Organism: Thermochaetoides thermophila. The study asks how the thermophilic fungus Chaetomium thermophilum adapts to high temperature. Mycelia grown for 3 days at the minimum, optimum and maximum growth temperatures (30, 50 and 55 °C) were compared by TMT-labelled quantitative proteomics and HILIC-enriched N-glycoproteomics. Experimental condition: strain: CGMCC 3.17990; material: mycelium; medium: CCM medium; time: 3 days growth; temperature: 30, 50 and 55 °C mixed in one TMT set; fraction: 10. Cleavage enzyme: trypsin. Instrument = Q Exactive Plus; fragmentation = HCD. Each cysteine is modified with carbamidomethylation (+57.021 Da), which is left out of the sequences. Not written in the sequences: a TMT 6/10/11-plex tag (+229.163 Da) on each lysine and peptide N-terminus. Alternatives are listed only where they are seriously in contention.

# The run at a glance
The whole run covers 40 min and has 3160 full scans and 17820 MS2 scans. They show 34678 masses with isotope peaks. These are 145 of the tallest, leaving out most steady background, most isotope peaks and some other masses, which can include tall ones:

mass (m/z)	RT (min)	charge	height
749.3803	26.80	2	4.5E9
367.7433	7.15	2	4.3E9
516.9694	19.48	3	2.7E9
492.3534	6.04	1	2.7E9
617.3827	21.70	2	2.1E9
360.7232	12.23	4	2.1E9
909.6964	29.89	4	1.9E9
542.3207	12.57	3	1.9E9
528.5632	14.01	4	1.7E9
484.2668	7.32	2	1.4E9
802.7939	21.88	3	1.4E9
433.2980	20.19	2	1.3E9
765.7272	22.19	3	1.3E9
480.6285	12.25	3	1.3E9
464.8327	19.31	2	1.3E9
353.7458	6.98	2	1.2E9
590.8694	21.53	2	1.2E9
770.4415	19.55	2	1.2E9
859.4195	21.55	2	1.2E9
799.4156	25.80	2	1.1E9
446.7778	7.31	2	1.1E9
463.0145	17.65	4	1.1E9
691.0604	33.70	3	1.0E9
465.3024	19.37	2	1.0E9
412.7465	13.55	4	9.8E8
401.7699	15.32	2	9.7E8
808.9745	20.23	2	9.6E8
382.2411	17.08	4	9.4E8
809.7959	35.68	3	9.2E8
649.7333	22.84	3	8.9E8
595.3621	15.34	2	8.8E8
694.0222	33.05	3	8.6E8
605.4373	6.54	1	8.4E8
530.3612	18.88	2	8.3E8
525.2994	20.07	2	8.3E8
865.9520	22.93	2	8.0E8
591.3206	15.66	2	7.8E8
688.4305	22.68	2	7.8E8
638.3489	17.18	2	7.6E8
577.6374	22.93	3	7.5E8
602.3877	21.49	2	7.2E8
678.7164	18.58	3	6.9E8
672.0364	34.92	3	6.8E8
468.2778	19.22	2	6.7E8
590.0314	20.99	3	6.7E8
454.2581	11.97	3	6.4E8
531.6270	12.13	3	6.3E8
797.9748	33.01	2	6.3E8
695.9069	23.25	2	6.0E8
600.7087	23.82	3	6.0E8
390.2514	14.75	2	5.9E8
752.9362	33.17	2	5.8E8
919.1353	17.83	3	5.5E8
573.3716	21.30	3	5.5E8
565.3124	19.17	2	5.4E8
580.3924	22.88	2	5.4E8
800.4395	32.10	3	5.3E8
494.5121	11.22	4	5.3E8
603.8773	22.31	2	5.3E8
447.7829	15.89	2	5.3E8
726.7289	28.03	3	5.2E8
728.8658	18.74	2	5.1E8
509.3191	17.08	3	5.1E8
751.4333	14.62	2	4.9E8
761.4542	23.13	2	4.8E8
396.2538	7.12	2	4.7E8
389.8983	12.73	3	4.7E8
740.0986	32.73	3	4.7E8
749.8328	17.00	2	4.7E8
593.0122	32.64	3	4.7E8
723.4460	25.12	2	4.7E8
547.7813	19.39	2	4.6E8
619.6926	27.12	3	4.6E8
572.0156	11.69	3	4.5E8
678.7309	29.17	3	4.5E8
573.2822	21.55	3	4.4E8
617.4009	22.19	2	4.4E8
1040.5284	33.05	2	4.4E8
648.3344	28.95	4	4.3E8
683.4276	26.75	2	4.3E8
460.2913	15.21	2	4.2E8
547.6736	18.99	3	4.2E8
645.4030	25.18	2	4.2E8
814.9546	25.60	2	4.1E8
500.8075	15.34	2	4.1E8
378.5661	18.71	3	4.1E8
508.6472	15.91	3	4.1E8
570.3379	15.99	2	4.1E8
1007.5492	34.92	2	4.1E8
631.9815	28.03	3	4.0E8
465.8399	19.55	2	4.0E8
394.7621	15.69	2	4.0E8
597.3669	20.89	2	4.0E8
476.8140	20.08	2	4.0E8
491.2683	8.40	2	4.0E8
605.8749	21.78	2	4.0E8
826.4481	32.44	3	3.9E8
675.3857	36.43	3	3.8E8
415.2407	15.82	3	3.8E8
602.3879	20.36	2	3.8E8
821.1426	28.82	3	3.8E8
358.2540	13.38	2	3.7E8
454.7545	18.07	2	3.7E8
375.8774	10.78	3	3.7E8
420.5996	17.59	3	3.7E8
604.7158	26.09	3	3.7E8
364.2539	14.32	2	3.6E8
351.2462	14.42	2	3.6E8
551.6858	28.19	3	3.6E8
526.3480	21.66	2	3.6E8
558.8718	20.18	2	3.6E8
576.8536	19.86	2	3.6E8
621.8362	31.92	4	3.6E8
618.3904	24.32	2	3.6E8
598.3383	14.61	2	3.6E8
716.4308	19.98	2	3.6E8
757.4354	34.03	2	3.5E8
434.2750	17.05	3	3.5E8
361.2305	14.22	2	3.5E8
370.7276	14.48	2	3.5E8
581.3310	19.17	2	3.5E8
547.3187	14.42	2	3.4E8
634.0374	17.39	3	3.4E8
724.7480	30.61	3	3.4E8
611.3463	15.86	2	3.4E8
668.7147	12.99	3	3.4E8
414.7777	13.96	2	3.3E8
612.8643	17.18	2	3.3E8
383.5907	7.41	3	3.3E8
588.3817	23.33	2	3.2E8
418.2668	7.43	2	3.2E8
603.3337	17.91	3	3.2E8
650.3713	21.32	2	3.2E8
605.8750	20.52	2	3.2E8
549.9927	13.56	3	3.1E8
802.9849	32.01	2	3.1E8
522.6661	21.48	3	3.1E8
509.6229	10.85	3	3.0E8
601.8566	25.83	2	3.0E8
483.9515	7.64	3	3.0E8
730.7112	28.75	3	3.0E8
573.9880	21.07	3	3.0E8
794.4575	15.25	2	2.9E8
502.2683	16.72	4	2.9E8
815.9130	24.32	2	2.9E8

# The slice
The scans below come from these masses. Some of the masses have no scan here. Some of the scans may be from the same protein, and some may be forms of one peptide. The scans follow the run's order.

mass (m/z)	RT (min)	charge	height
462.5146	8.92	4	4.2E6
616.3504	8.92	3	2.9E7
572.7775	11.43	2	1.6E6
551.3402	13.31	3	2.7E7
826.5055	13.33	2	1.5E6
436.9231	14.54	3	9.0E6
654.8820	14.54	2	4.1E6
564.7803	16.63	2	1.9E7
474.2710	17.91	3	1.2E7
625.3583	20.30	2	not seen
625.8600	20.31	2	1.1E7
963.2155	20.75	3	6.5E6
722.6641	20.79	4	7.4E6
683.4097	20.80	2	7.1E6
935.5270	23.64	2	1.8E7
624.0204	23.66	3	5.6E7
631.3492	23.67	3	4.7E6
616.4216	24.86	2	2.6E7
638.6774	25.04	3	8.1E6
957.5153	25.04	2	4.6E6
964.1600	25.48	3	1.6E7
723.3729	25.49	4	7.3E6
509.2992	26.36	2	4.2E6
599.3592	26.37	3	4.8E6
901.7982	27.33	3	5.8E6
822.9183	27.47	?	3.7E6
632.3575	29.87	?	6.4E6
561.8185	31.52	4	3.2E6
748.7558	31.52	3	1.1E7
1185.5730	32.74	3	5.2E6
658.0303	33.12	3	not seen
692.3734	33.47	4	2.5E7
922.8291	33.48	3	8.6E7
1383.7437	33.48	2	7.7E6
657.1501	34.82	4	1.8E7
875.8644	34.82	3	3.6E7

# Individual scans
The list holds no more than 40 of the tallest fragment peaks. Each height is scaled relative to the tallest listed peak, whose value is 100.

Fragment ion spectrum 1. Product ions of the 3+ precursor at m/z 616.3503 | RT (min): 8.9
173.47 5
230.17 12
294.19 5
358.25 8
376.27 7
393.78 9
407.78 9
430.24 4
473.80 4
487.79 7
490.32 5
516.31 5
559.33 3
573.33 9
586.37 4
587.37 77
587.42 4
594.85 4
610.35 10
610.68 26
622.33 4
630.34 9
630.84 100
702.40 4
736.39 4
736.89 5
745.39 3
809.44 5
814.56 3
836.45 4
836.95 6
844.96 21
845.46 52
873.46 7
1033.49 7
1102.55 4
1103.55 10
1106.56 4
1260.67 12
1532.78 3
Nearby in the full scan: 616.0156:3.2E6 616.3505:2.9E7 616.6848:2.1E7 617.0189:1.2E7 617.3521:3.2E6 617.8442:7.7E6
Peak assignments:
630.84  b7++
587.37  y3
610.68  parent-NH3+++
1260.67  b7
230.17  whole tag
610.35  parent-H2O+++
573.33  b6++
407.78  b3++
358.25  b2++
487.79  b4++
1033.49  y7
376.27  y1
873.46  y6
490.32  y2
294.19  y3++
736.89  b9++ iso1
516.31  b5++
736.39  b9++
622.33  b7-NH3++
702.40  y4
587.42  b1
814.56  b3
Proposed sequence: KQVCGNDPNK
Est. probability: 99%
Protein: T-complex protein 1 subunit zeta (CTHT_0019120, G0S2Z9, Chaetomium thermophilum)

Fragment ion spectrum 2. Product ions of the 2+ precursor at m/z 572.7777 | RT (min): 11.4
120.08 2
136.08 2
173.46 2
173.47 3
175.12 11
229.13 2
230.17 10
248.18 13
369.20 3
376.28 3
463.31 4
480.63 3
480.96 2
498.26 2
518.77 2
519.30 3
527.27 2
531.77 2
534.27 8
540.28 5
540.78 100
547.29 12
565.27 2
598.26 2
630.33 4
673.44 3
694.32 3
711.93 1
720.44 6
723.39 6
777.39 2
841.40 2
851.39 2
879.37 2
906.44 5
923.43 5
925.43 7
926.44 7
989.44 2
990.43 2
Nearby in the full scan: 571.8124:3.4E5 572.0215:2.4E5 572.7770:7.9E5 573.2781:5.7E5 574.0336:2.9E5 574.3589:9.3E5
Peak assignments:
540.78  parent-CH4SO++
547.29  b3
175.12  y1
230.17  whole tag
534.27  y4-CH4SO
906.44  b6-CH4SO
630.33  b4-CH4SO
519.30  a3
694.32  b4
120.08  immonium F
598.26  y4
777.39  b5-CH4SO
841.40  b5
Proposed sequence: TTDM(+15.99)FER
Est. probability: 90%
Protein: Coatomer subunit delta (CTHT_0026330, G0S6I4, Chaetomium thermophilum)

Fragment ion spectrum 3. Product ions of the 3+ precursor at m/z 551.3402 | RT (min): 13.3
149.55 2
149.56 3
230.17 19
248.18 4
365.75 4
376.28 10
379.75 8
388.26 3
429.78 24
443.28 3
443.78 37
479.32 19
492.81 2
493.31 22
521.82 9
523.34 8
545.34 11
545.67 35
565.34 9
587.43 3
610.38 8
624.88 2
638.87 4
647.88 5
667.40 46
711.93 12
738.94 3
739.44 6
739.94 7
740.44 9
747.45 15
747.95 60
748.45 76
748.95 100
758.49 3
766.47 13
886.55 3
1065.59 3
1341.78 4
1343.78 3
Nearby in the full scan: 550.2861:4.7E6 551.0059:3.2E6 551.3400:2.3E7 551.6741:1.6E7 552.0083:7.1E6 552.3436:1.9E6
Peak assignments:
667.40  y4
443.78  b4++
545.67  parent-NH3+++
493.31  b5++
230.17  whole tag
766.47  y5
545.34  parent-H2O+++
376.28  y1
521.82  b6++
565.34  b7++
523.34  y2
379.75  b3++
610.38  y3
638.87  b8++
1065.59  y8
886.55  b4
758.49  b3
587.43  b1
Proposed sequence: KGNQVGSFK
Est. probability: 99%
Protein: Eukaryotic translation initiation factor 3 subunit B (PRT1, G0RXS6, Chaetomium thermophilum)

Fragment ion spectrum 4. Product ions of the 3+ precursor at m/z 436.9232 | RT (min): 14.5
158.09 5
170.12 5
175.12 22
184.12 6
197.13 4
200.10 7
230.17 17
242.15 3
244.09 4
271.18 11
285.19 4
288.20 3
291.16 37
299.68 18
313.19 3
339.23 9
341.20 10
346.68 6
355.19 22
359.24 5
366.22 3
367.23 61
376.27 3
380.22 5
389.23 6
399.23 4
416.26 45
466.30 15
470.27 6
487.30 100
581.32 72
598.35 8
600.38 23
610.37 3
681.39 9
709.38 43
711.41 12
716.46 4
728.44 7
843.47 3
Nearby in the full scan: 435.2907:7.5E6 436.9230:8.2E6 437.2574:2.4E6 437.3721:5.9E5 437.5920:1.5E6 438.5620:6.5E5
Peak assignments:
487.30  y5
581.32  b3
367.23  b1
416.26  y4
709.38  b4
291.16  b3++
600.38  y6
355.19  b4++
175.12  y1
230.17  whole tag
466.30  b2
711.41  y7-NH3
271.18  y2-NH3
681.39  a4
339.23  a1
728.44  y7
200.10  AGA internal
184.12  b1++
346.68  b4-NH3++
470.27  y5-NH3
158.09  y1-NH3
359.24  y3
244.09  DQ internal
399.23  y4-NH3
843.47  y8
288.20  y2
242.15  QI internal
313.19  QIA internal
Proposed sequence: HVDQIAGALR
Est. probability: 99%
Protein: DUF1776-domain-containing protein (CTHT_0059220, G0SD76, Chaetomium thermophilum)

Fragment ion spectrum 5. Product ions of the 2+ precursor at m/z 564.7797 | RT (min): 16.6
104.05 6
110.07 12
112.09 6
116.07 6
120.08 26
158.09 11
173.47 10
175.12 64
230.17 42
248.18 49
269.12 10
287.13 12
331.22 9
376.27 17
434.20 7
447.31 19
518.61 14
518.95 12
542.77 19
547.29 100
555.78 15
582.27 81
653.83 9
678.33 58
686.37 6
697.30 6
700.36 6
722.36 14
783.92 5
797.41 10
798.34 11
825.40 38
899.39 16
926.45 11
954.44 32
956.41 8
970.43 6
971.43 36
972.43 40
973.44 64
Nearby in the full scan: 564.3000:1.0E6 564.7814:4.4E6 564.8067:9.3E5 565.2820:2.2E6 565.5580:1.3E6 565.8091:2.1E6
Relative to scan 2, the neutral mass is about 16.00 Da lighter. Recurring here: scan 2's b3 and y1. Shifted by that mass: that scan's b4 to 678.33, b5 to 825.40, y4 to 582.27.
Peak assignments:
547.29  b3
582.27  y4
175.12  y1
678.33  b4
230.17  whole tag
825.40  b5
954.44  b6
120.08  immonium F
555.78  parent-H2O++
287.13  y2-NH3
926.45  a6
798.34  y6
158.09  y1-NH3
797.41  a5
331.22  b1
434.20  y3-NH3
112.09  immonium R-NH3
697.30  y5
104.05  immonium M
Proposed sequence: TTDMFER
Est. probability: 99%
Protein: Coatomer subunit delta (CTHT_0026330, G0S6I4, Chaetomium thermophilum)

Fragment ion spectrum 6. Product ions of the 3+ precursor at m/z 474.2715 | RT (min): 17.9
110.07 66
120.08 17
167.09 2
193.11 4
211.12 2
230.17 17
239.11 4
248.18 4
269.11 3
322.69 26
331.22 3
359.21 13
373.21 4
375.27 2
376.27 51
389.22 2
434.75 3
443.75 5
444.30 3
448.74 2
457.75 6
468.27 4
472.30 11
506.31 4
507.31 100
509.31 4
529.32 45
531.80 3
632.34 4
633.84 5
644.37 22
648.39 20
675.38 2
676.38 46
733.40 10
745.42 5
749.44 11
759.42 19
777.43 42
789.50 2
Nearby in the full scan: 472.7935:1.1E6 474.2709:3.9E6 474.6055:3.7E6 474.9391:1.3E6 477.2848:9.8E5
Peak assignments:
507.31  y2
110.07  immonium H
376.27  y1
676.38  b4
529.32  b3
777.43  b5
322.69  y3++
644.37  y3
648.39  a4
759.42  b5-H2O
120.08  immonium F
230.17  whole tag
359.21  b1
749.44  a5
472.30  b2
457.75  b6++
745.42  y4
373.21  y4++
239.11  TH internal
468.27  parent-H2O+++
269.11  HM internal
444.30  a2
331.22  a1
531.80  y7++
448.74  b6-H2O++
211.12  TH-CO internal
Proposed sequence: EIGFTHMK
Est. probability: 99%
Protein: Arginine biosynthesis bifunctional protein ArgJ, mitochondrial (CTHT_0066530, G0SGJ3, Chaetomium thermophilum)

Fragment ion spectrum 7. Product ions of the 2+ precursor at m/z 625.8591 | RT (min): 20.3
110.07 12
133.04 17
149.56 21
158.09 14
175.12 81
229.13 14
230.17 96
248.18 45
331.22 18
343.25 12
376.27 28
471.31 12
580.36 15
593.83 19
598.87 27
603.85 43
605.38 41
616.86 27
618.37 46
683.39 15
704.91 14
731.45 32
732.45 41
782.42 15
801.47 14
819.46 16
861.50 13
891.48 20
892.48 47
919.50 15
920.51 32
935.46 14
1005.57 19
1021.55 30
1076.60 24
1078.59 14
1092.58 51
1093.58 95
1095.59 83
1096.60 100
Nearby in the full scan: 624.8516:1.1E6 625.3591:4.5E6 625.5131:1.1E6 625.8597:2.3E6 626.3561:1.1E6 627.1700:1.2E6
Peak assignments:
230.17  whole tag
175.12  y1
892.48  b6 iso1
618.37  b4
732.45  b5 iso1
920.51  y8 iso1
731.45  b5
891.48  b6
331.22  b1
133.04  immonium C(cam)
919.50  y8
229.13  y2-NH3
158.09  y1-NH3
Proposed sequence: TTSVLCLAR as its M+1 isotope
Est. probability: 99%
Protein: Arginine biosynthesis bifunctional protein ArgJ, mitochondrial (CTHT_0066530, G0SGJ3, Chaetomium thermophilum)

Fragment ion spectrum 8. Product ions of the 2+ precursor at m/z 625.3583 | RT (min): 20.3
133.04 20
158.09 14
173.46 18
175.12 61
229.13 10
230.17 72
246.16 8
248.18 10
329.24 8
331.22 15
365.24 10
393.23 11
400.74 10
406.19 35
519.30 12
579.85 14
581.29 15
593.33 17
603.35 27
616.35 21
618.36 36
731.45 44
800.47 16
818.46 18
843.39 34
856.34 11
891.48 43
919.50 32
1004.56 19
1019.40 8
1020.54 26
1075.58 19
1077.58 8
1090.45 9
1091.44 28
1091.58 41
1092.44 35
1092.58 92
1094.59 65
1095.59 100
Peak assignments:
230.17  whole tag
175.12  y1
731.45  b5
891.48  b6
618.36  b4
919.50  y8
616.35  parent-H2O++
133.04  immonium C(cam)
1004.56  b7
818.46  y7
331.22  b1
158.09  y1-NH3
519.30  b3
229.13  y2-NH3
246.16  y2
Proposed sequence: TTSVLCLAR
Est. probability: 99%
Protein: Arginine biosynthesis bifunctional protein ArgJ, mitochondrial (CTHT_0066530, G0SGJ3, Chaetomium thermophilum)
Another precursor seems to contribute: YGMFDCAR (2+), giving y3 406.19, b3 581.29, b5 843.39, y7 856.34

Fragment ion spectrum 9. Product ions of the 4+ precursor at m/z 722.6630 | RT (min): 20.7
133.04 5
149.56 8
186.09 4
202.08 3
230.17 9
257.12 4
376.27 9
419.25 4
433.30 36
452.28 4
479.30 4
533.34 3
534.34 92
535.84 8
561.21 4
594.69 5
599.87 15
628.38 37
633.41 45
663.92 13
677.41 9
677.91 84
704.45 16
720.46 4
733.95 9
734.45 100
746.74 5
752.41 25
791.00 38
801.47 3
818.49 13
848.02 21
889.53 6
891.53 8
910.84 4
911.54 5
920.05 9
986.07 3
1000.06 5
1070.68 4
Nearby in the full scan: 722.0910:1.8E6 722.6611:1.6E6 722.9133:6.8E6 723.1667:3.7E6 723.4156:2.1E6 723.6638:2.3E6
Peak assignments:
734.45  b10++
534.34  y3
677.91  b9++
633.41  y4
791.00  b11++
628.38  b8++
433.30  y2
848.02  b12++
704.45  y5
599.87  b7++
818.49  y6
376.27  y1
920.05  b14++
230.17  whole tag
535.84  b6++
891.53  b13++
889.53  y7
133.04  immonium C(cam)
1000.06  b15++
186.09  AN internal
1070.68  b6
479.30  b5++
257.12  ANA internal
202.08  NS internal
801.47  y6-NH3
Proposed sequence: KANQGIQGVIINSGCANAVTGK
Est. probability: 99%
Protein: Arginine biosynthesis bifunctional protein ArgJ, mitochondrial (CTHT_0066530, G0SGJ3, Chaetomium thermophilum)

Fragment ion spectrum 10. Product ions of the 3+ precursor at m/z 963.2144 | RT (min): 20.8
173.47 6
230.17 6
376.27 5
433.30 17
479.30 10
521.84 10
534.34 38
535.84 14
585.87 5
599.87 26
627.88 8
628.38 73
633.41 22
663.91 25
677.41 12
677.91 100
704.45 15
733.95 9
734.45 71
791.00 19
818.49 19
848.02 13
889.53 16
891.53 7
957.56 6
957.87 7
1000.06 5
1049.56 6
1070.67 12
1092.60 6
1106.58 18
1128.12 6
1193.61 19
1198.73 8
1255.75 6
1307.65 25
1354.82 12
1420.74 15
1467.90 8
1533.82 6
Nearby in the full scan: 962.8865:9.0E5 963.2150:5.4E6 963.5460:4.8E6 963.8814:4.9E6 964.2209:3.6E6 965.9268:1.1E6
The same neutral mass as scan 9, in a different charge state and at about the same time. The peaks in common include scan 9's b15++, y1, y2, y3, y4, y5, y6 and y7.
Peak assignments:
677.91  b9++
628.38  b8++
734.45  b10++
534.34  y3
599.87  b7++
1307.65  y11
633.41  y4
818.49  y6
1193.61  y10
791.00  b11++
1106.58  y9
433.30  y2
889.53  y7
1420.74  y12
704.45  y5
535.84  b6++
848.02  b12++
1070.67  b6
1354.82  b9
479.30  b5++
1467.90  b10
1198.73  b7
891.53  b13++
1255.75  b8
1049.56  y8
1533.82  y13
1092.60  b17++
230.17  whole tag
1128.12  b18++
376.27  y1
1000.06  b15++
Proposed sequence: KANQGIQGVIINSGCANAVTGK
Est. probability: 99%
Protein: Arginine biosynthesis bifunctional protein ArgJ, mitochondrial (CTHT_0066530, G0SGJ3, Chaetomium thermophilum)

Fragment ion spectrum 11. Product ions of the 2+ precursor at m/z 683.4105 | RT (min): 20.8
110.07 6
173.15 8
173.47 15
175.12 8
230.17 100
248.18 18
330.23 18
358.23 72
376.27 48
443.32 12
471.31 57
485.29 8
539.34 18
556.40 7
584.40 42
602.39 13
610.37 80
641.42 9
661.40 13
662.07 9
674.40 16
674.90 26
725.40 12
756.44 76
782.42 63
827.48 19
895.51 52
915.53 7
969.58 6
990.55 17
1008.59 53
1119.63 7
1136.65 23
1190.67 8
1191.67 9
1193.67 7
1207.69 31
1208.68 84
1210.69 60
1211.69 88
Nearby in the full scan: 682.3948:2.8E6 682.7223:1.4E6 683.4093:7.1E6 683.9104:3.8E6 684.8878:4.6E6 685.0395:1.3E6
Peak assignments:
230.17  whole tag
610.37  y3
756.44  b5
358.23  b1
782.42  y5
471.31  b2
1008.59  y7
895.51  y6
376.27  y1
584.40  b3
674.90  parent-NH3++
827.48  b6
330.23  a1
539.34  y2
990.55  b7
674.40  parent-H2O++
725.40  y4
443.32  a2
641.42  b4
556.40  a3
Proposed sequence: QLLGDAYK
Est. probability: 99%
Protein: Arginine biosynthesis bifunctional protein ArgJ, mitochondrial (CTHT_0066530, G0SGJ3, Chaetomium thermophilum)

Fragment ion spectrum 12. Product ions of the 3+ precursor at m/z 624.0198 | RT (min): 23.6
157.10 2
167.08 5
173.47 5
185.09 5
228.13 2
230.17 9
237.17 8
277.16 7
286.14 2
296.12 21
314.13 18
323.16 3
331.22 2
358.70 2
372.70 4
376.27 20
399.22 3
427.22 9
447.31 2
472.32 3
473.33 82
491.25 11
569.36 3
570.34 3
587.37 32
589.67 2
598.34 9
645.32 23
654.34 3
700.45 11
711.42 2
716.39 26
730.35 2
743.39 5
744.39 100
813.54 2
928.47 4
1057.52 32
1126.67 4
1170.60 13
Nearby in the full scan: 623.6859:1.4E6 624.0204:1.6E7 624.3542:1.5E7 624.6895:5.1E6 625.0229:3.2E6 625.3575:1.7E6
Peak assignments:
744.39  b5
473.33  y2
587.37  y3
1057.52  b8
716.39  a5
645.32  b4
296.12  PSE-H2O internal
376.27  y1
314.13  PSE internal
1170.60  b9
700.45  y4
491.25  b2
427.22  PSEL internal
230.17  whole tag
237.17  y2++
167.08  PS-H2O internal
185.09  PS internal
928.47  b7
1126.67  y8
570.34  y3-NH3
569.36  y3-H2O
654.34  PSELLN internal
813.54  y5
331.22  b1
157.10  GV internal
228.13  LN internal
Proposed sequence: TCPGVPSELLNPK
Est. probability: 99%
Protein: Phosphoenolpyruvate carboxykinase (ATP) (CTHT_0044390, G0S935, Chaetomium thermophilum)

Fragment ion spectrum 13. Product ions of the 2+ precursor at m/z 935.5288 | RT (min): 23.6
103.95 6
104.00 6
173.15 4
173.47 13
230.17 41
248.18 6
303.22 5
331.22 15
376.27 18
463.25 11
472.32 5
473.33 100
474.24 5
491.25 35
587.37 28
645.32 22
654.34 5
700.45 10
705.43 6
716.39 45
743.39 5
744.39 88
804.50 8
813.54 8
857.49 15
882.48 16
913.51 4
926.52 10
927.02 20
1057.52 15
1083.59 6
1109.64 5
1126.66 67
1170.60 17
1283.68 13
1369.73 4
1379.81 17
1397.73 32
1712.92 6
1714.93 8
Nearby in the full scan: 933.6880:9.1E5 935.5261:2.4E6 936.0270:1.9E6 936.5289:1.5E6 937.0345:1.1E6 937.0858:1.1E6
Same neutral mass as scan 12, in a different charge state and at about the same time. Shared peaks include that scan's b8, b9, y1, y2, y3, y4, y5 and y8.
Peak assignments:
473.33  y2
744.39  b5
1126.66  y8
716.39  a5
230.17  whole tag
491.25  b2
1397.73  b11
587.37  y3
645.32  b4
927.02  parent-NH3++
376.27  y1
1170.60  b9
1379.81  y11
331.22  b1
1057.52  b8
1283.68  b10
463.25  a2
926.52  parent-H2O++
700.45  y4
813.54  y5
1109.64  y8-NH3
654.34  PSELLN internal
303.22  a1
1369.73  a11
Proposed sequence: TCPGVPSELLNPK
Est. probability: 99%
Protein: Phosphoenolpyruvate carboxykinase (ATP) (CTHT_0044390, G0S935, Chaetomium thermophilum)

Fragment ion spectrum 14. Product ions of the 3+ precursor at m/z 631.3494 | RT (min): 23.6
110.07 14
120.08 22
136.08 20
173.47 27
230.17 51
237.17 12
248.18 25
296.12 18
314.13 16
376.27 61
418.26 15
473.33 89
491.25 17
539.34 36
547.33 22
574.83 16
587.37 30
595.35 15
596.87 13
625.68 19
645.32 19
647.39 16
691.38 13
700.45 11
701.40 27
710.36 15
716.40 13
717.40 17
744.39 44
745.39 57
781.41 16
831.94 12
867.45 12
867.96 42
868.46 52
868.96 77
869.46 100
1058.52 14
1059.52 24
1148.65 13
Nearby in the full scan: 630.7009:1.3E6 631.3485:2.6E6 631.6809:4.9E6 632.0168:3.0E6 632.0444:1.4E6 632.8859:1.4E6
Relative to scan 13, the neutral mass is about 21.98 Da heavier. Recurring here: that scan's b2, b4, b5, y1, y2, y3 and y4. Moved by the same mass: that scan's y8 to 1148.65.
Peak assignments:
473.33  y2
376.27  y1
230.17  whole tag
744.39  b5
587.37  y3
701.40  y11++
625.68  parent-NH3+++
645.32  b4
491.25  b2
574.83  y8++
781.41  y12++
716.40  a5
1148.65  y8
237.17  y2++
700.45  y4
Proposed sequence: TCPGVPSELLNPK with a sodium ion in place of a proton (+21.982 Da); the site is not settled
Est. probability: 90%
Protein: Phosphoenolpyruvate carboxykinase (ATP) (CTHT_0044390, G0S935, Chaetomium thermophilum)

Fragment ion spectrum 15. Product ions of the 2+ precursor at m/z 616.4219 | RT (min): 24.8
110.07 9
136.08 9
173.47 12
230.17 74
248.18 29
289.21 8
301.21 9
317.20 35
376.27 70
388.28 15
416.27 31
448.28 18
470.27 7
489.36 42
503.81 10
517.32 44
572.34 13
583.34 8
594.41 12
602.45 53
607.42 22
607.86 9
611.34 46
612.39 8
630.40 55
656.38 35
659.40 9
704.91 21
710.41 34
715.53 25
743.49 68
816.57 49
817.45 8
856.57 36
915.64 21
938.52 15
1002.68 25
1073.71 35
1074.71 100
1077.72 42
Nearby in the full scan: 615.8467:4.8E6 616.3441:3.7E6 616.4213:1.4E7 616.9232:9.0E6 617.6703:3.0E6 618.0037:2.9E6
Peak assignments:
230.17  whole tag
376.27  y1
743.49  b5
630.40  b4
602.45  y3
816.57  y5
517.32  b3
489.36  y2
856.57  b6
317.20  b1
416.27  b2
715.53  y4
607.42  parent-H2O++
915.64  y6
388.28  a2
289.21  a1
612.39  b4-H2O
Proposed sequence: SVTILIK
Est. probability: 99%
Protein: T-complex protein 1 subunit zeta (CTHT_0019120, G0S2Z9, Chaetomium thermophilum)

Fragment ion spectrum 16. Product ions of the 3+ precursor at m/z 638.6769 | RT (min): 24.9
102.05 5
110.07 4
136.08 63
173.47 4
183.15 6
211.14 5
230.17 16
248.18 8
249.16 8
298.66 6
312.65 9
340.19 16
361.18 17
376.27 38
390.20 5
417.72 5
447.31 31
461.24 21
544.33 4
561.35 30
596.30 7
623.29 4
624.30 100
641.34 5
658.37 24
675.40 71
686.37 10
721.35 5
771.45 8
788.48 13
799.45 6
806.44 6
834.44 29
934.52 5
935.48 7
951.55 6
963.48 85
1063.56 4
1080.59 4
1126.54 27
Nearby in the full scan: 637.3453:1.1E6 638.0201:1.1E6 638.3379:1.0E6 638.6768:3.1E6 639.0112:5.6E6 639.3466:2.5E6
Peak assignments:
624.30  b3
963.48  b6
675.40  y4
136.08  immonium Y
376.27  y1
447.31  y2
561.35  y3
834.44  b5
1126.54  b7
658.37  y4-NH3
461.24  b2
340.19  PIE internal
230.17  whole tag
788.48  y5
771.45  y5-NH3
596.30  a3
935.48  a6
806.44  a5
183.15  PI-CO internal
951.55  y6
390.20  b1
721.35  b4
934.52  y6-NH3
102.05  immonium E
211.14  PI internal
544.33  y3-NH3
1080.59  y7
1063.56  y7-NH3
Proposed sequence: CAYPIEYINNAK
Est. probability: 99%
Protein: Phosphoenolpyruvate carboxykinase (ATP) (CTHT_0044390, G0S935, Chaetomium thermophilum)

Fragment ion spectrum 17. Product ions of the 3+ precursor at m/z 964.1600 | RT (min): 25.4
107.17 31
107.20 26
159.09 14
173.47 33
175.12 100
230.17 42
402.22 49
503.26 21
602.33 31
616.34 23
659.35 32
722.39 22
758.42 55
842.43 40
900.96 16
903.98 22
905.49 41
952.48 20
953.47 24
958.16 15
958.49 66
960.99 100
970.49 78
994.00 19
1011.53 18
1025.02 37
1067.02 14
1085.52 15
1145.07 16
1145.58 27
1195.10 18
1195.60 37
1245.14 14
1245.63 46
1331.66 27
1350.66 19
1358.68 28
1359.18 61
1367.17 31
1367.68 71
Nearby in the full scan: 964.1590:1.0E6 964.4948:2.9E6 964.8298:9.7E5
Peak assignments:
960.99  b13++
175.12  y1
970.49  y8
958.49  parent-NH3+++
1359.18  b20++ iso1
758.42  b6
402.22  b2
230.17  whole tag
905.49  b7
842.43  y7
1025.02  b14++
659.35  b5
602.33  b4
1358.68  b20++
1145.58  y17++ iso1
953.47  y8-NH3
616.34  y5
503.26  b3
952.48  y8-H2O
1145.07  y17++
1085.52  y9
958.16  parent-H2O+++
1245.14  y19++
1067.02  y15++
159.09  immonium W
Proposed sequence: GDTVGVFWNNEKDQPENIVDR
Est. probability: 99%
Protein: Eukaryotic translation initiation factor 3 subunit B (PRT1, G0RXS6, Chaetomium thermophilum)

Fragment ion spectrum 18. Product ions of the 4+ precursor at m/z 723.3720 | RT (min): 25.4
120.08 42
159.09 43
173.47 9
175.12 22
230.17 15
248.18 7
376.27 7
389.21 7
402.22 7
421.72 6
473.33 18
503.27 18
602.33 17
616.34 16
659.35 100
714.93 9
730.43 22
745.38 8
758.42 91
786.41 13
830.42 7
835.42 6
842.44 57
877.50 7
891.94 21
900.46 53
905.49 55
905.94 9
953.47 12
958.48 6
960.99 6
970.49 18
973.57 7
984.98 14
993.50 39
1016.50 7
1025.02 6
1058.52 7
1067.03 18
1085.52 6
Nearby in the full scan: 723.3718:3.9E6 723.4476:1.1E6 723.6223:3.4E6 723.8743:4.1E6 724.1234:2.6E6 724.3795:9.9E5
Same neutral mass as scan 17, at another charge and at about the same time. The peaks in common include that scan's b13++, b14++, y1, y5, y7, y8, y9 and y15++.
Peak assignments:
659.35  b5
758.42  b6
842.44  y7
905.49  b7
900.46  y13++
159.09  immonium W
120.08  immonium F
993.50  y14++
730.43  a6
175.12  y1
891.94  y13-NH3++
1067.03  y15++
970.49  y8
503.27  b3
602.33  b4
616.34  y5
230.17  whole tag
984.98  y14-NH3++
786.41  y11++
953.47  y8-NH3
745.38  y6
830.42  y19+++
1016.50  b14-NH3++
389.21  y3
1058.52  y15-NH3++
402.22  b2
877.50  a7
1085.52  y9
1025.02  b14++
960.99  b13++
421.72  y7++
Proposed sequence: GDTVGVFWNNEKDQPENIVDR
Est. probability: 99%
Protein: Eukaryotic translation initiation factor 3 subunit B (PRT1, G0RXS6, Chaetomium thermophilum)

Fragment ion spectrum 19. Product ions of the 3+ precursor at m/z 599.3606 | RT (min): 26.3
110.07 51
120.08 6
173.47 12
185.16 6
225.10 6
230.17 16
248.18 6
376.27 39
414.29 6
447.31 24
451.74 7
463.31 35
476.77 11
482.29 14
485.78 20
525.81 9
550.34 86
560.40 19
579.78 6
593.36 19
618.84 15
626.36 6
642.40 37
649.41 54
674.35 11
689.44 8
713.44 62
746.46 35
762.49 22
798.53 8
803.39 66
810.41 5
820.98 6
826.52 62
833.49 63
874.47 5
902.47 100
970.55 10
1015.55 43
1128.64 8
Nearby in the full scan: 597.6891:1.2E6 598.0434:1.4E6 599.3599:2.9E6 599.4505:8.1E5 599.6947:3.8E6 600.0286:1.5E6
Peak assignments:
833.49  y6
826.52  b6
713.44  b5
110.07  immonium H
376.27  y1
642.40  b4
746.46  y5
447.31  y2
485.78  y7++
560.40  y3
593.36  parent-H2O+++
230.17  whole tag
618.84  b10++
482.29  b7++
476.77  y7-H2O++
970.55  y7
525.81  b8++
689.44  y4
798.53  a6
225.10  HS internal
414.29  b2
Proposed sequence: AILDAIHSGELAK
Est. probability: 99%
Protein: Phosphoenolpyruvate carboxykinase (ATP) (CTHT_0044390, G0S935, Chaetomium thermophilum)

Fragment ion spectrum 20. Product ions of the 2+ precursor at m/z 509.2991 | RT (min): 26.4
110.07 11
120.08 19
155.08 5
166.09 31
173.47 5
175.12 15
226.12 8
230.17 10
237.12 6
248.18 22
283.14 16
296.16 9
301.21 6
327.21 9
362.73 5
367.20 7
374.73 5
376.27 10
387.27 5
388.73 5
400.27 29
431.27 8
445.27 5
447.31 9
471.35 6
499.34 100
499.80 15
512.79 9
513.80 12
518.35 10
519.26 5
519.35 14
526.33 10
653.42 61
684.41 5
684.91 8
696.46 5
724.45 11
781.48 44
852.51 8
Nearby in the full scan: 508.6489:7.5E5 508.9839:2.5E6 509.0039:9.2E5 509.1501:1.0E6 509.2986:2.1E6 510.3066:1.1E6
Peak assignments:
499.34  b3
653.42  b5
781.48  b7
166.09  y1
400.27  b2
120.08  immonium F
283.14  PGAG internal
724.45  b6
230.17  whole tag
852.51  b8
226.12  PGA internal
471.35  a3
237.12  y2
301.21  b1
155.08  PG internal
696.46  a6
519.26  y6
Proposed sequence: AVVPGAGAF
Est. probability: 99%
Protein: T-complex protein 1 subunit zeta (CTHT_0019120, G0S2Z9, Chaetomium thermophilum)

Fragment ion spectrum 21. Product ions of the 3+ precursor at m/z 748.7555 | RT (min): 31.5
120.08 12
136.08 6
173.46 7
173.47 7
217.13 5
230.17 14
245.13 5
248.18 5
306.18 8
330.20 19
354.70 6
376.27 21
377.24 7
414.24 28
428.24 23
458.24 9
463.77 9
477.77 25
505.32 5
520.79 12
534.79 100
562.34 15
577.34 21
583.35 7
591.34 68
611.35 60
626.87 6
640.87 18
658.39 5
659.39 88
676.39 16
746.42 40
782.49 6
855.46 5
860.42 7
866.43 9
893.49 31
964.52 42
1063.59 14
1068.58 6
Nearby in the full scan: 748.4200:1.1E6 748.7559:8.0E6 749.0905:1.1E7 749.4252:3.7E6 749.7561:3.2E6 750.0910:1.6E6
Peak assignments:
534.79  b7++
659.39  y4
591.34  b8++
611.35  b3
964.52  y7
746.42  y5
893.49  y6
477.77  b6++
428.24  b5++
376.27  y1
330.20  y4++
640.87  b9++
676.39  b10++
562.34  y3
1063.59  y8
230.17  whole tag
120.08  immonium F
458.24  PFVN internal
306.18  b3++
377.24  b1
583.35  a3
1068.58  b7
354.70  b4++
855.46  b5
245.13  PF internal
217.13  PF-CO internal
505.32  y2
Proposed sequence: FPHPFVNLVAFSPGEK
Est. probability: 99%
Protein: Eukaryotic translation initiation factor 3 subunit B (PRT1, G0RXS6, Chaetomium thermophilum)

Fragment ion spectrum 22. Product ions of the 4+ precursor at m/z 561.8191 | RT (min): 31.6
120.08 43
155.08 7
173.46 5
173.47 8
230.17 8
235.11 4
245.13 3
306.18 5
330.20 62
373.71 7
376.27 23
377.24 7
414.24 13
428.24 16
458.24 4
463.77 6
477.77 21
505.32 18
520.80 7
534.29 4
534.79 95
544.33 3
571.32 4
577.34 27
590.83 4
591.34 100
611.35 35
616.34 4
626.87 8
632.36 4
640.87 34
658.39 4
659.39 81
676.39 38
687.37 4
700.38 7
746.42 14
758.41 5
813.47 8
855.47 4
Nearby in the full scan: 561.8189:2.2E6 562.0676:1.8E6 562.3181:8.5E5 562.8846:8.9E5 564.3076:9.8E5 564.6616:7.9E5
Same neutral mass as scan 21, at another charge and at about the same time. Shared peaks include that scan's b8++, b9++, b10++, y1, y2, y4, y4++ and y5.
Peak assignments:
591.34  b8++
534.79  b7++
659.39  y4
330.20  y4++
120.08  immonium F
676.39  b10++
611.35  b3
640.87  b9++
376.27  y1
477.77  b6++
505.32  y2
428.24  b5++
746.42  y5
230.17  whole tag
377.24  b1
155.08  PG internal
373.71  y5++
306.18  b3++
458.24  PFVN internal
571.32  PFVNL internal
235.11  FS internal
855.47  b5
632.36  b9-NH3++
245.13  PF internal
544.33  y3-H2O
Proposed sequence: FPHPFVNLVAFSPGEK
Est. probability: 99%
Protein: Eukaryotic translation initiation factor 3 subunit B (PRT1, G0RXS6, Chaetomium thermophilum)
Another precursor seems to contribute: EQAAALIAAGVDGLR (3+), giving y6 616.34, y7 687.37, b5 700.38, y8 758.41, b6 813.47

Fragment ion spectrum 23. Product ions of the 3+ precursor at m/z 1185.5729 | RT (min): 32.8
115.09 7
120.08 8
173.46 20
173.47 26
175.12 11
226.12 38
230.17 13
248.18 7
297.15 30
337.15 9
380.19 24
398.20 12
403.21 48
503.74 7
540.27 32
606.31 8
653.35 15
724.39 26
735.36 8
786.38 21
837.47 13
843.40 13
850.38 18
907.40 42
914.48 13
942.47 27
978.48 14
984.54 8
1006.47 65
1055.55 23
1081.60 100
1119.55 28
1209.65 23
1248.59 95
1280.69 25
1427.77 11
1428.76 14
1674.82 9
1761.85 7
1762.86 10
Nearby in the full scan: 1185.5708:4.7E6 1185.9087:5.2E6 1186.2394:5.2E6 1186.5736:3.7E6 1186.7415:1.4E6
Peak assignments:
1081.60  y9
1248.59  b10
1006.47  b8
403.21  y3
907.40  b7
226.12  PQ internal
540.27  y4
297.15  PQA internal
1119.55  b9
942.47  b8-CH4SO
724.39  y6
1280.69  y11
1055.55  b9-CH4SO
1209.65  y10
786.38  b6-CH4SO
850.38  b6
653.35  y5
978.48  a8
837.47  y7
230.17  whole tag
843.40  b7-CH4SO
398.20  PQAT internal
175.12  y1
1427.77  y12
1762.86  y15 iso1
1674.82  y14
984.54  y8
735.36  b5
606.31  b4
120.08  immonium F
1761.85  y15
Proposed sequence: M(+15.99)AGTEDGVLEPQATFSSCFAQPFLALHPMR as its M+1 isotope
Est. probability: 98%
Protein: Phosphoenolpyruvate carboxykinase (ATP) (CTHT_0044390, G0S935, Chaetomium thermophilum)

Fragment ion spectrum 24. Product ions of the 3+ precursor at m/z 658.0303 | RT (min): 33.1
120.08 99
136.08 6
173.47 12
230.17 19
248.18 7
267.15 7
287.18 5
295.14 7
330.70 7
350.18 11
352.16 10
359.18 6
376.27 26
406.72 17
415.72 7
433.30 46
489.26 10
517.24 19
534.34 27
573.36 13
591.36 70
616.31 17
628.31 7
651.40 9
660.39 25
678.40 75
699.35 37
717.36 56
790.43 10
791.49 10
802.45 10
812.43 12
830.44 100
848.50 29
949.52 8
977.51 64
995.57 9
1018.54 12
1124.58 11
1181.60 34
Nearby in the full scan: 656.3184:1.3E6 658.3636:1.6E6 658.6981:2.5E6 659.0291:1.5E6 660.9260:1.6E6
Peak assignments:
830.44  b6
120.08  immonium F
678.40  y5
591.36  y4
977.51  b7
717.36  b5
433.30  y2
699.35  b5-H2O
1181.60  b9
848.50  y7
534.34  y3
376.27  y1
660.39  y5-H2O
230.17  whole tag
517.24  b3
616.31  b4
573.36  y4-H2O
812.43  b6-H2O
1124.58  b8
352.16  FFG internal
802.45  a6
791.49  y6
995.57  y8
949.52  a7
267.15  FF-CO internal
330.70  y5-H2O++
295.14  FF internal
287.18  y4-H2O++
Proposed sequence: DGDVTLFFGLSGTGK
Est. probability: 99%
Protein: Phosphoenolpyruvate carboxykinase (ATP) (CTHT_0044390, G0S935, Chaetomium thermophilum)

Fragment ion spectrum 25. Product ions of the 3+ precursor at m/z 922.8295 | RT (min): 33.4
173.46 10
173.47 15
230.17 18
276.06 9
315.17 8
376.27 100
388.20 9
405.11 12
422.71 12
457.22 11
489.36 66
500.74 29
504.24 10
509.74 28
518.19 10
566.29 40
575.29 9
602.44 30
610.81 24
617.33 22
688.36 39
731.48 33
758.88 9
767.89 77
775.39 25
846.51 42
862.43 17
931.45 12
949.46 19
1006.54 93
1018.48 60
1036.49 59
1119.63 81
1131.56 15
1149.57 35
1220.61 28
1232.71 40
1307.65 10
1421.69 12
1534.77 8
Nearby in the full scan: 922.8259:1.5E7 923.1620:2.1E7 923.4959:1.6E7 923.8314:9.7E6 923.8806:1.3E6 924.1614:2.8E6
Peak assignments:
376.27  y1
1006.54  y6
1119.63  y7
489.36  y2
1018.48  b8-H2O
1036.49  b8
846.51  y5
1232.71  y8
688.36  b4
1149.57  b9
731.48  y4
602.44  y3
1220.61  b10
775.39  b5
617.33  b3
949.46  b7
230.17  whole tag
862.43  b6
1131.56  b9-H2O
1421.69  b12
405.11  CDE internal
931.45  b7-H2O
504.24  b2
1307.65  b11
518.19  LCDE internal
276.06  CD internal
315.17  SNL internal
1534.77  b13
Proposed sequence: NCIASSSSIASNLLLCDELLK
Est. probability: 99%
Protein: T-complex protein 1 subunit zeta (CTHT_0019120, G0S2Z9, Chaetomium thermophilum)

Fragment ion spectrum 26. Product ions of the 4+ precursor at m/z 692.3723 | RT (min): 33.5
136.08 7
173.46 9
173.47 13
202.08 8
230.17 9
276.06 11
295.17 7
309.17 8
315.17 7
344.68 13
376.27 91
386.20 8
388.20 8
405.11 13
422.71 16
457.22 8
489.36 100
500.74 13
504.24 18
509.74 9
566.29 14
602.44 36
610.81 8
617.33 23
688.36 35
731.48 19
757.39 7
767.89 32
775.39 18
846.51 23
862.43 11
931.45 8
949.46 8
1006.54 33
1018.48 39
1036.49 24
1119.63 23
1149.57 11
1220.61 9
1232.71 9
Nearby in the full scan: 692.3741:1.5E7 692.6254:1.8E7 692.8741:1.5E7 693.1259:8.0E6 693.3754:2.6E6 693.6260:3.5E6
The same neutral mass as scan 25, in a different charge state and at about the same time. Recurring here: scan 25's y1, y2, y3, y4, y5, y6, y7 and y8.
Peak assignments:
489.36  y2
376.27  y1
1018.48  b8-H2O
602.44  y3
688.36  b4
1006.54  y6
1036.49  b8
617.33  b3
846.51  y5
1119.63  y7
731.48  y4
504.24  b2
775.39  b5
405.11  CDE internal
1149.57  b9
276.06  CD internal
862.43  b6
1232.71  y8
230.17  whole tag
1220.61  b10
949.46  b7
931.45  b7-H2O
386.20  IASN internal
202.08  SN internal
315.17  SNL internal
757.39  b5-H2O
Proposed sequence: NCIASSSSIASNLLLCDELLK
Est. probability: 99%
Protein: T-complex protein 1 subunit zeta (CTHT_0019120, G0S2Z9, Chaetomium thermophilum)

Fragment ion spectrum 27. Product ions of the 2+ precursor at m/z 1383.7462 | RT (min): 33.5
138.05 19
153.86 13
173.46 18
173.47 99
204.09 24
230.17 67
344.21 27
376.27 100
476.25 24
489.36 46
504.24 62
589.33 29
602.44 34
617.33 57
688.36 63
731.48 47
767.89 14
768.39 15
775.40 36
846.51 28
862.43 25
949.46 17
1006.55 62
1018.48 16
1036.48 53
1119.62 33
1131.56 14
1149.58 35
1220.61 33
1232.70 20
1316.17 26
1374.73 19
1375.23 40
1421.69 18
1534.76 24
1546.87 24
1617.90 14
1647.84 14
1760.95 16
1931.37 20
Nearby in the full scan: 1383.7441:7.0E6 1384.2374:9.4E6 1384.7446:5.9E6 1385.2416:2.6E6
The same neutral mass as scan 25, at another charge and at about the same time. The peaks in common include scan 25's y1, y2, y3, y4, y5, y6, y7 and y8.
Peak assignments:
376.27  y1
230.17  whole tag
688.36  b4
1006.55  y6
504.24  b2
617.33  b3
1036.48  b8
731.48  y4
489.36  y2
1375.23  parent-NH3++
775.40  b5
1149.58  b9
602.44  y3
1119.62  y7
1220.61  b10
589.33  a3
846.51  y5
344.21  b1
862.43  b6
1546.87  y11
1534.76  b13
476.25  a2
1232.70  y8
1374.73  parent-H2O++
1421.69  b12
949.46  b7
1018.48  b8-H2O
1617.90  y12
1131.56  b9-H2O
1647.84  b14
Proposed sequence: NCIASSSSIASNLLLCDELLK
Est. probability: 99%
Protein: T-complex protein 1 subunit zeta (CTHT_0019120, G0S2Z9, Chaetomium thermophilum)

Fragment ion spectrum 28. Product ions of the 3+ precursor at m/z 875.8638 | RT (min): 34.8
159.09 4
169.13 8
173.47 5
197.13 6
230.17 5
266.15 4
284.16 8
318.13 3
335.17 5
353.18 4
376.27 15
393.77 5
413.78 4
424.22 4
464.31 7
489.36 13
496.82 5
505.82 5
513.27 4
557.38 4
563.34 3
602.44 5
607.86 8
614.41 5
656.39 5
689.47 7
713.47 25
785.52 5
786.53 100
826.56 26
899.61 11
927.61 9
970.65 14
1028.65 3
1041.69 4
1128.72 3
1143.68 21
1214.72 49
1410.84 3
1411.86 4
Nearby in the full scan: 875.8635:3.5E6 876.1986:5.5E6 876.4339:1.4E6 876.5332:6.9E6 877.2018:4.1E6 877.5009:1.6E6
Peak assignments:
786.53  y5
1214.72  b10
826.56  b6
713.47  b5
1143.68  b9
376.27  y1
970.65  y7
489.36  y2
899.61  y6
927.61  b7
284.16  PVS internal
169.13  PV-CO internal
689.47  y4
197.13  PV internal
614.41  b4
393.77  y5++
230.17  whole tag
602.44  y3
557.38  b3
1041.69  y8
266.15  PVS-H2O internal
513.27  PVSSAA internal
1411.86  y12
1128.72  y9
318.13  TTD internal
1410.84  b12
1028.65  b8
Proposed sequence: TLLGVITTDAPVSSAALPSLLK
Est. probability: 99%
Protein: Arginine biosynthesis bifunctional protein ArgJ, mitochondrial (CTHT_0066530, G0SGJ3, Chaetomium thermophilum)

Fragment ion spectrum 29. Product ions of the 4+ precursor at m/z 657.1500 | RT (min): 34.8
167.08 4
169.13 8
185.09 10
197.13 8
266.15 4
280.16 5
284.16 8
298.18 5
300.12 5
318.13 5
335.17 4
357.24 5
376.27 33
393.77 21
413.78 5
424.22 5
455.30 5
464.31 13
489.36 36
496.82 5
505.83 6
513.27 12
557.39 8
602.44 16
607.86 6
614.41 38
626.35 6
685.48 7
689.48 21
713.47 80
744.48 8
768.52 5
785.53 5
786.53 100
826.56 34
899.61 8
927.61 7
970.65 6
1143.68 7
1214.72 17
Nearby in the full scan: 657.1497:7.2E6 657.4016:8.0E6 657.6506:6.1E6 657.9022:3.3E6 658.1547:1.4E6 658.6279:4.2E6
Same neutral mass as scan 28, at another charge and at about the same time. Shared peaks include scan 28's y1, y2, y3, y4, y5, y5++, y6 and y7.
Peak assignments:
786.53  y5
713.47  b5
614.41  b4
489.36  y2
826.56  b6
376.27  y1
393.77  y5++
689.48  y4
1214.72  b10
602.44  y3
513.27  PVSSAA internal
185.09  PS internal
197.13  PV internal
284.16  PVS internal
557.39  b3
899.61  y6
169.13  PV-CO internal
685.48  a5
1143.68  b9
927.61  b7
970.65  y7
768.52  y5-H2O
298.18  LPS internal
280.16  LPS-H2O internal
318.13  TTD internal
300.12  TTD-H2O internal
167.08  PS-H2O internal
266.15  PVS-H2O internal
Proposed sequence: TLLGVITTDAPVSSAALPSLLK
Est. probability: 99%
Protein: Arginine biosynthesis bifunctional protein ArgJ, mitochondrial (CTHT_0066530, G0SGJ3, Chaetomium thermophilum)

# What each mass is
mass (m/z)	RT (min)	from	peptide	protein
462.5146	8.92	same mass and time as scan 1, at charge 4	KQVCGNDPNK	T-complex protein 1 subunit zeta (G0S2Z9)
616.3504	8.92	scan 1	KQVCGNDPNK	T-complex protein 1 subunit zeta (G0S2Z9)
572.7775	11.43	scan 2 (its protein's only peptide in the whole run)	TTDM(+15.99)FER	Coatomer subunit delta (G0S6I4) (rests on one peptide)
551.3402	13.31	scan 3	KGNQVGSFK	PRT1
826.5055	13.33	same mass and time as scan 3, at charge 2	KGNQVGSFK	PRT1
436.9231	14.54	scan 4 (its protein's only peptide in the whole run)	HVDQIAGALR	DUF1776-domain-containing protein (G0SD76) (rests on one peptide)
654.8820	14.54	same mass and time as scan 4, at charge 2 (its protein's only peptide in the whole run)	HVDQIAGALR	DUF1776-domain-containing protein (G0SD76) (rests on one peptide)
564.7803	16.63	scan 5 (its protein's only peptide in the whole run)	TTDMFER	Coatomer subunit delta (G0S6I4) (rests on one peptide)
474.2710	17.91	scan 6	EIGFTHMK	Arginine biosynthesis bifunctional protein ArgJ, mitochondrial (G0SGJ3)
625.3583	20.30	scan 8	TTSVLCLAR	Arginine biosynthesis bifunctional protein ArgJ, mitochondrial (G0SGJ3)
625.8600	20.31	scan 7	TTSVLCLAR as its M+1 isotope	Arginine biosynthesis bifunctional protein ArgJ, mitochondrial (G0SGJ3)
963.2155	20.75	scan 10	KANQGIQGVIINSGCANAVTGK	Arginine biosynthesis bifunctional protein ArgJ, mitochondrial (G0SGJ3)
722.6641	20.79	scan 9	KANQGIQGVIINSGCANAVTGK	Arginine biosynthesis bifunctional protein ArgJ, mitochondrial (G0SGJ3)
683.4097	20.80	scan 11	QLLGDAYK	Arginine biosynthesis bifunctional protein ArgJ, mitochondrial (G0SGJ3)
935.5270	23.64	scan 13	TCPGVPSELLNPK	Phosphoenolpyruvate carboxykinase (ATP) (G0S935)
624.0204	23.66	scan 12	TCPGVPSELLNPK	Phosphoenolpyruvate carboxykinase (ATP) (G0S935)
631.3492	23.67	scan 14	TCPGVPSELLNPK with a sodium ion in place of a proton (+21.982 Da); the site is not settled	Phosphoenolpyruvate carboxykinase (ATP) (G0S935)
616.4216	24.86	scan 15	SVTILIK	T-complex protein 1 subunit zeta (G0S2Z9)
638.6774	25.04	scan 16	CAYPIEYINNAK	Phosphoenolpyruvate carboxykinase (ATP) (G0S935)
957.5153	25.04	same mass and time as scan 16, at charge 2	CAYPIEYINNAK	Phosphoenolpyruvate carboxykinase (ATP) (G0S935)
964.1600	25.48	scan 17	GDTVGVFWNNEKDQPENIVDR	PRT1
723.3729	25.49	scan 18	GDTVGVFWNNEKDQPENIVDR	PRT1
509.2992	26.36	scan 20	AVVPGAGAF	T-complex protein 1 subunit zeta (G0S2Z9)
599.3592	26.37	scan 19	AILDAIHSGELAK	Phosphoenolpyruvate carboxykinase (ATP) (G0S935)
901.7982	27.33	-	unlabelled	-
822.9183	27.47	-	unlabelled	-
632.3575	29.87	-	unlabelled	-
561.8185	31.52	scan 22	FPHPFVNLVAFSPGEK	PRT1
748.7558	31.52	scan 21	FPHPFVNLVAFSPGEK	PRT1
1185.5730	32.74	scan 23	M(+15.99)AGTEDGVLEPQATFSSCFAQPFLALHPMR as its M+1 isotope	Phosphoenolpyruvate carboxykinase (ATP) (G0S935)
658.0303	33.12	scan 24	DGDVTLFFGLSGTGK	Phosphoenolpyruvate carboxykinase (ATP) (G0S935)
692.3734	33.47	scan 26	NCIASSSSIASNLLLCDELLK	T-complex protein 1 subunit zeta (G0S2Z9)
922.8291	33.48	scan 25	NCIASSSSIASNLLLCDELLK	T-complex protein 1 subunit zeta (G0S2Z9)
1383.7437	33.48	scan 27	NCIASSSSIASNLLLCDELLK	T-complex protein 1 subunit zeta (G0S2Z9)
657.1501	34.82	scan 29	TLLGVITTDAPVSSAALPSLLK	Arginine biosynthesis bifunctional protein ArgJ, mitochondrial (G0SGJ3)
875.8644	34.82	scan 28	TLLGVITTDAPVSSAALPSLLK	Arginine biosynthesis bifunctional protein ArgJ, mitochondrial (G0SGJ3)

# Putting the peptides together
- Scans 1, 15, 20, 25, 26 and 27: 4 peptides of T-complex protein 1 subunit zeta (CTHT_0019120, G0S2Z9, Chaetomium thermophilum). These scans cover residues 279-288, 372-378, 407-415 and 505-525 of its 546 residues.
- Scans 3, 17, 18, 21 and 22: 3 peptides of Eukaryotic translation initiation factor 3 subunit B (PRT1, G0RXS6, Chaetomium thermophilum). These scans cover residues 176-196, 235-250 and 506-514 of its 746 residues.
- Scans 6, 7, 8, 9, 10, 11, 28 and 29: 5 peptides of Arginine biosynthesis bifunctional protein ArgJ, mitochondrial (CTHT_0066530, G0SGJ3, Chaetomium thermophilum). These scans cover residues 131-152, 259-280, 526-542 and 763-770 of its 803 residues.
- Scans 12, 13, 14, 16, 19, 23 and 24: 5 peptides of Phosphoenolpyruvate carboxykinase (ATP) (CTHT_0044390, G0S935, Chaetomium thermophilum). These scans cover residues 288-302, 383-394, 440-469, 511-523 and 539-551 of its 594 residues.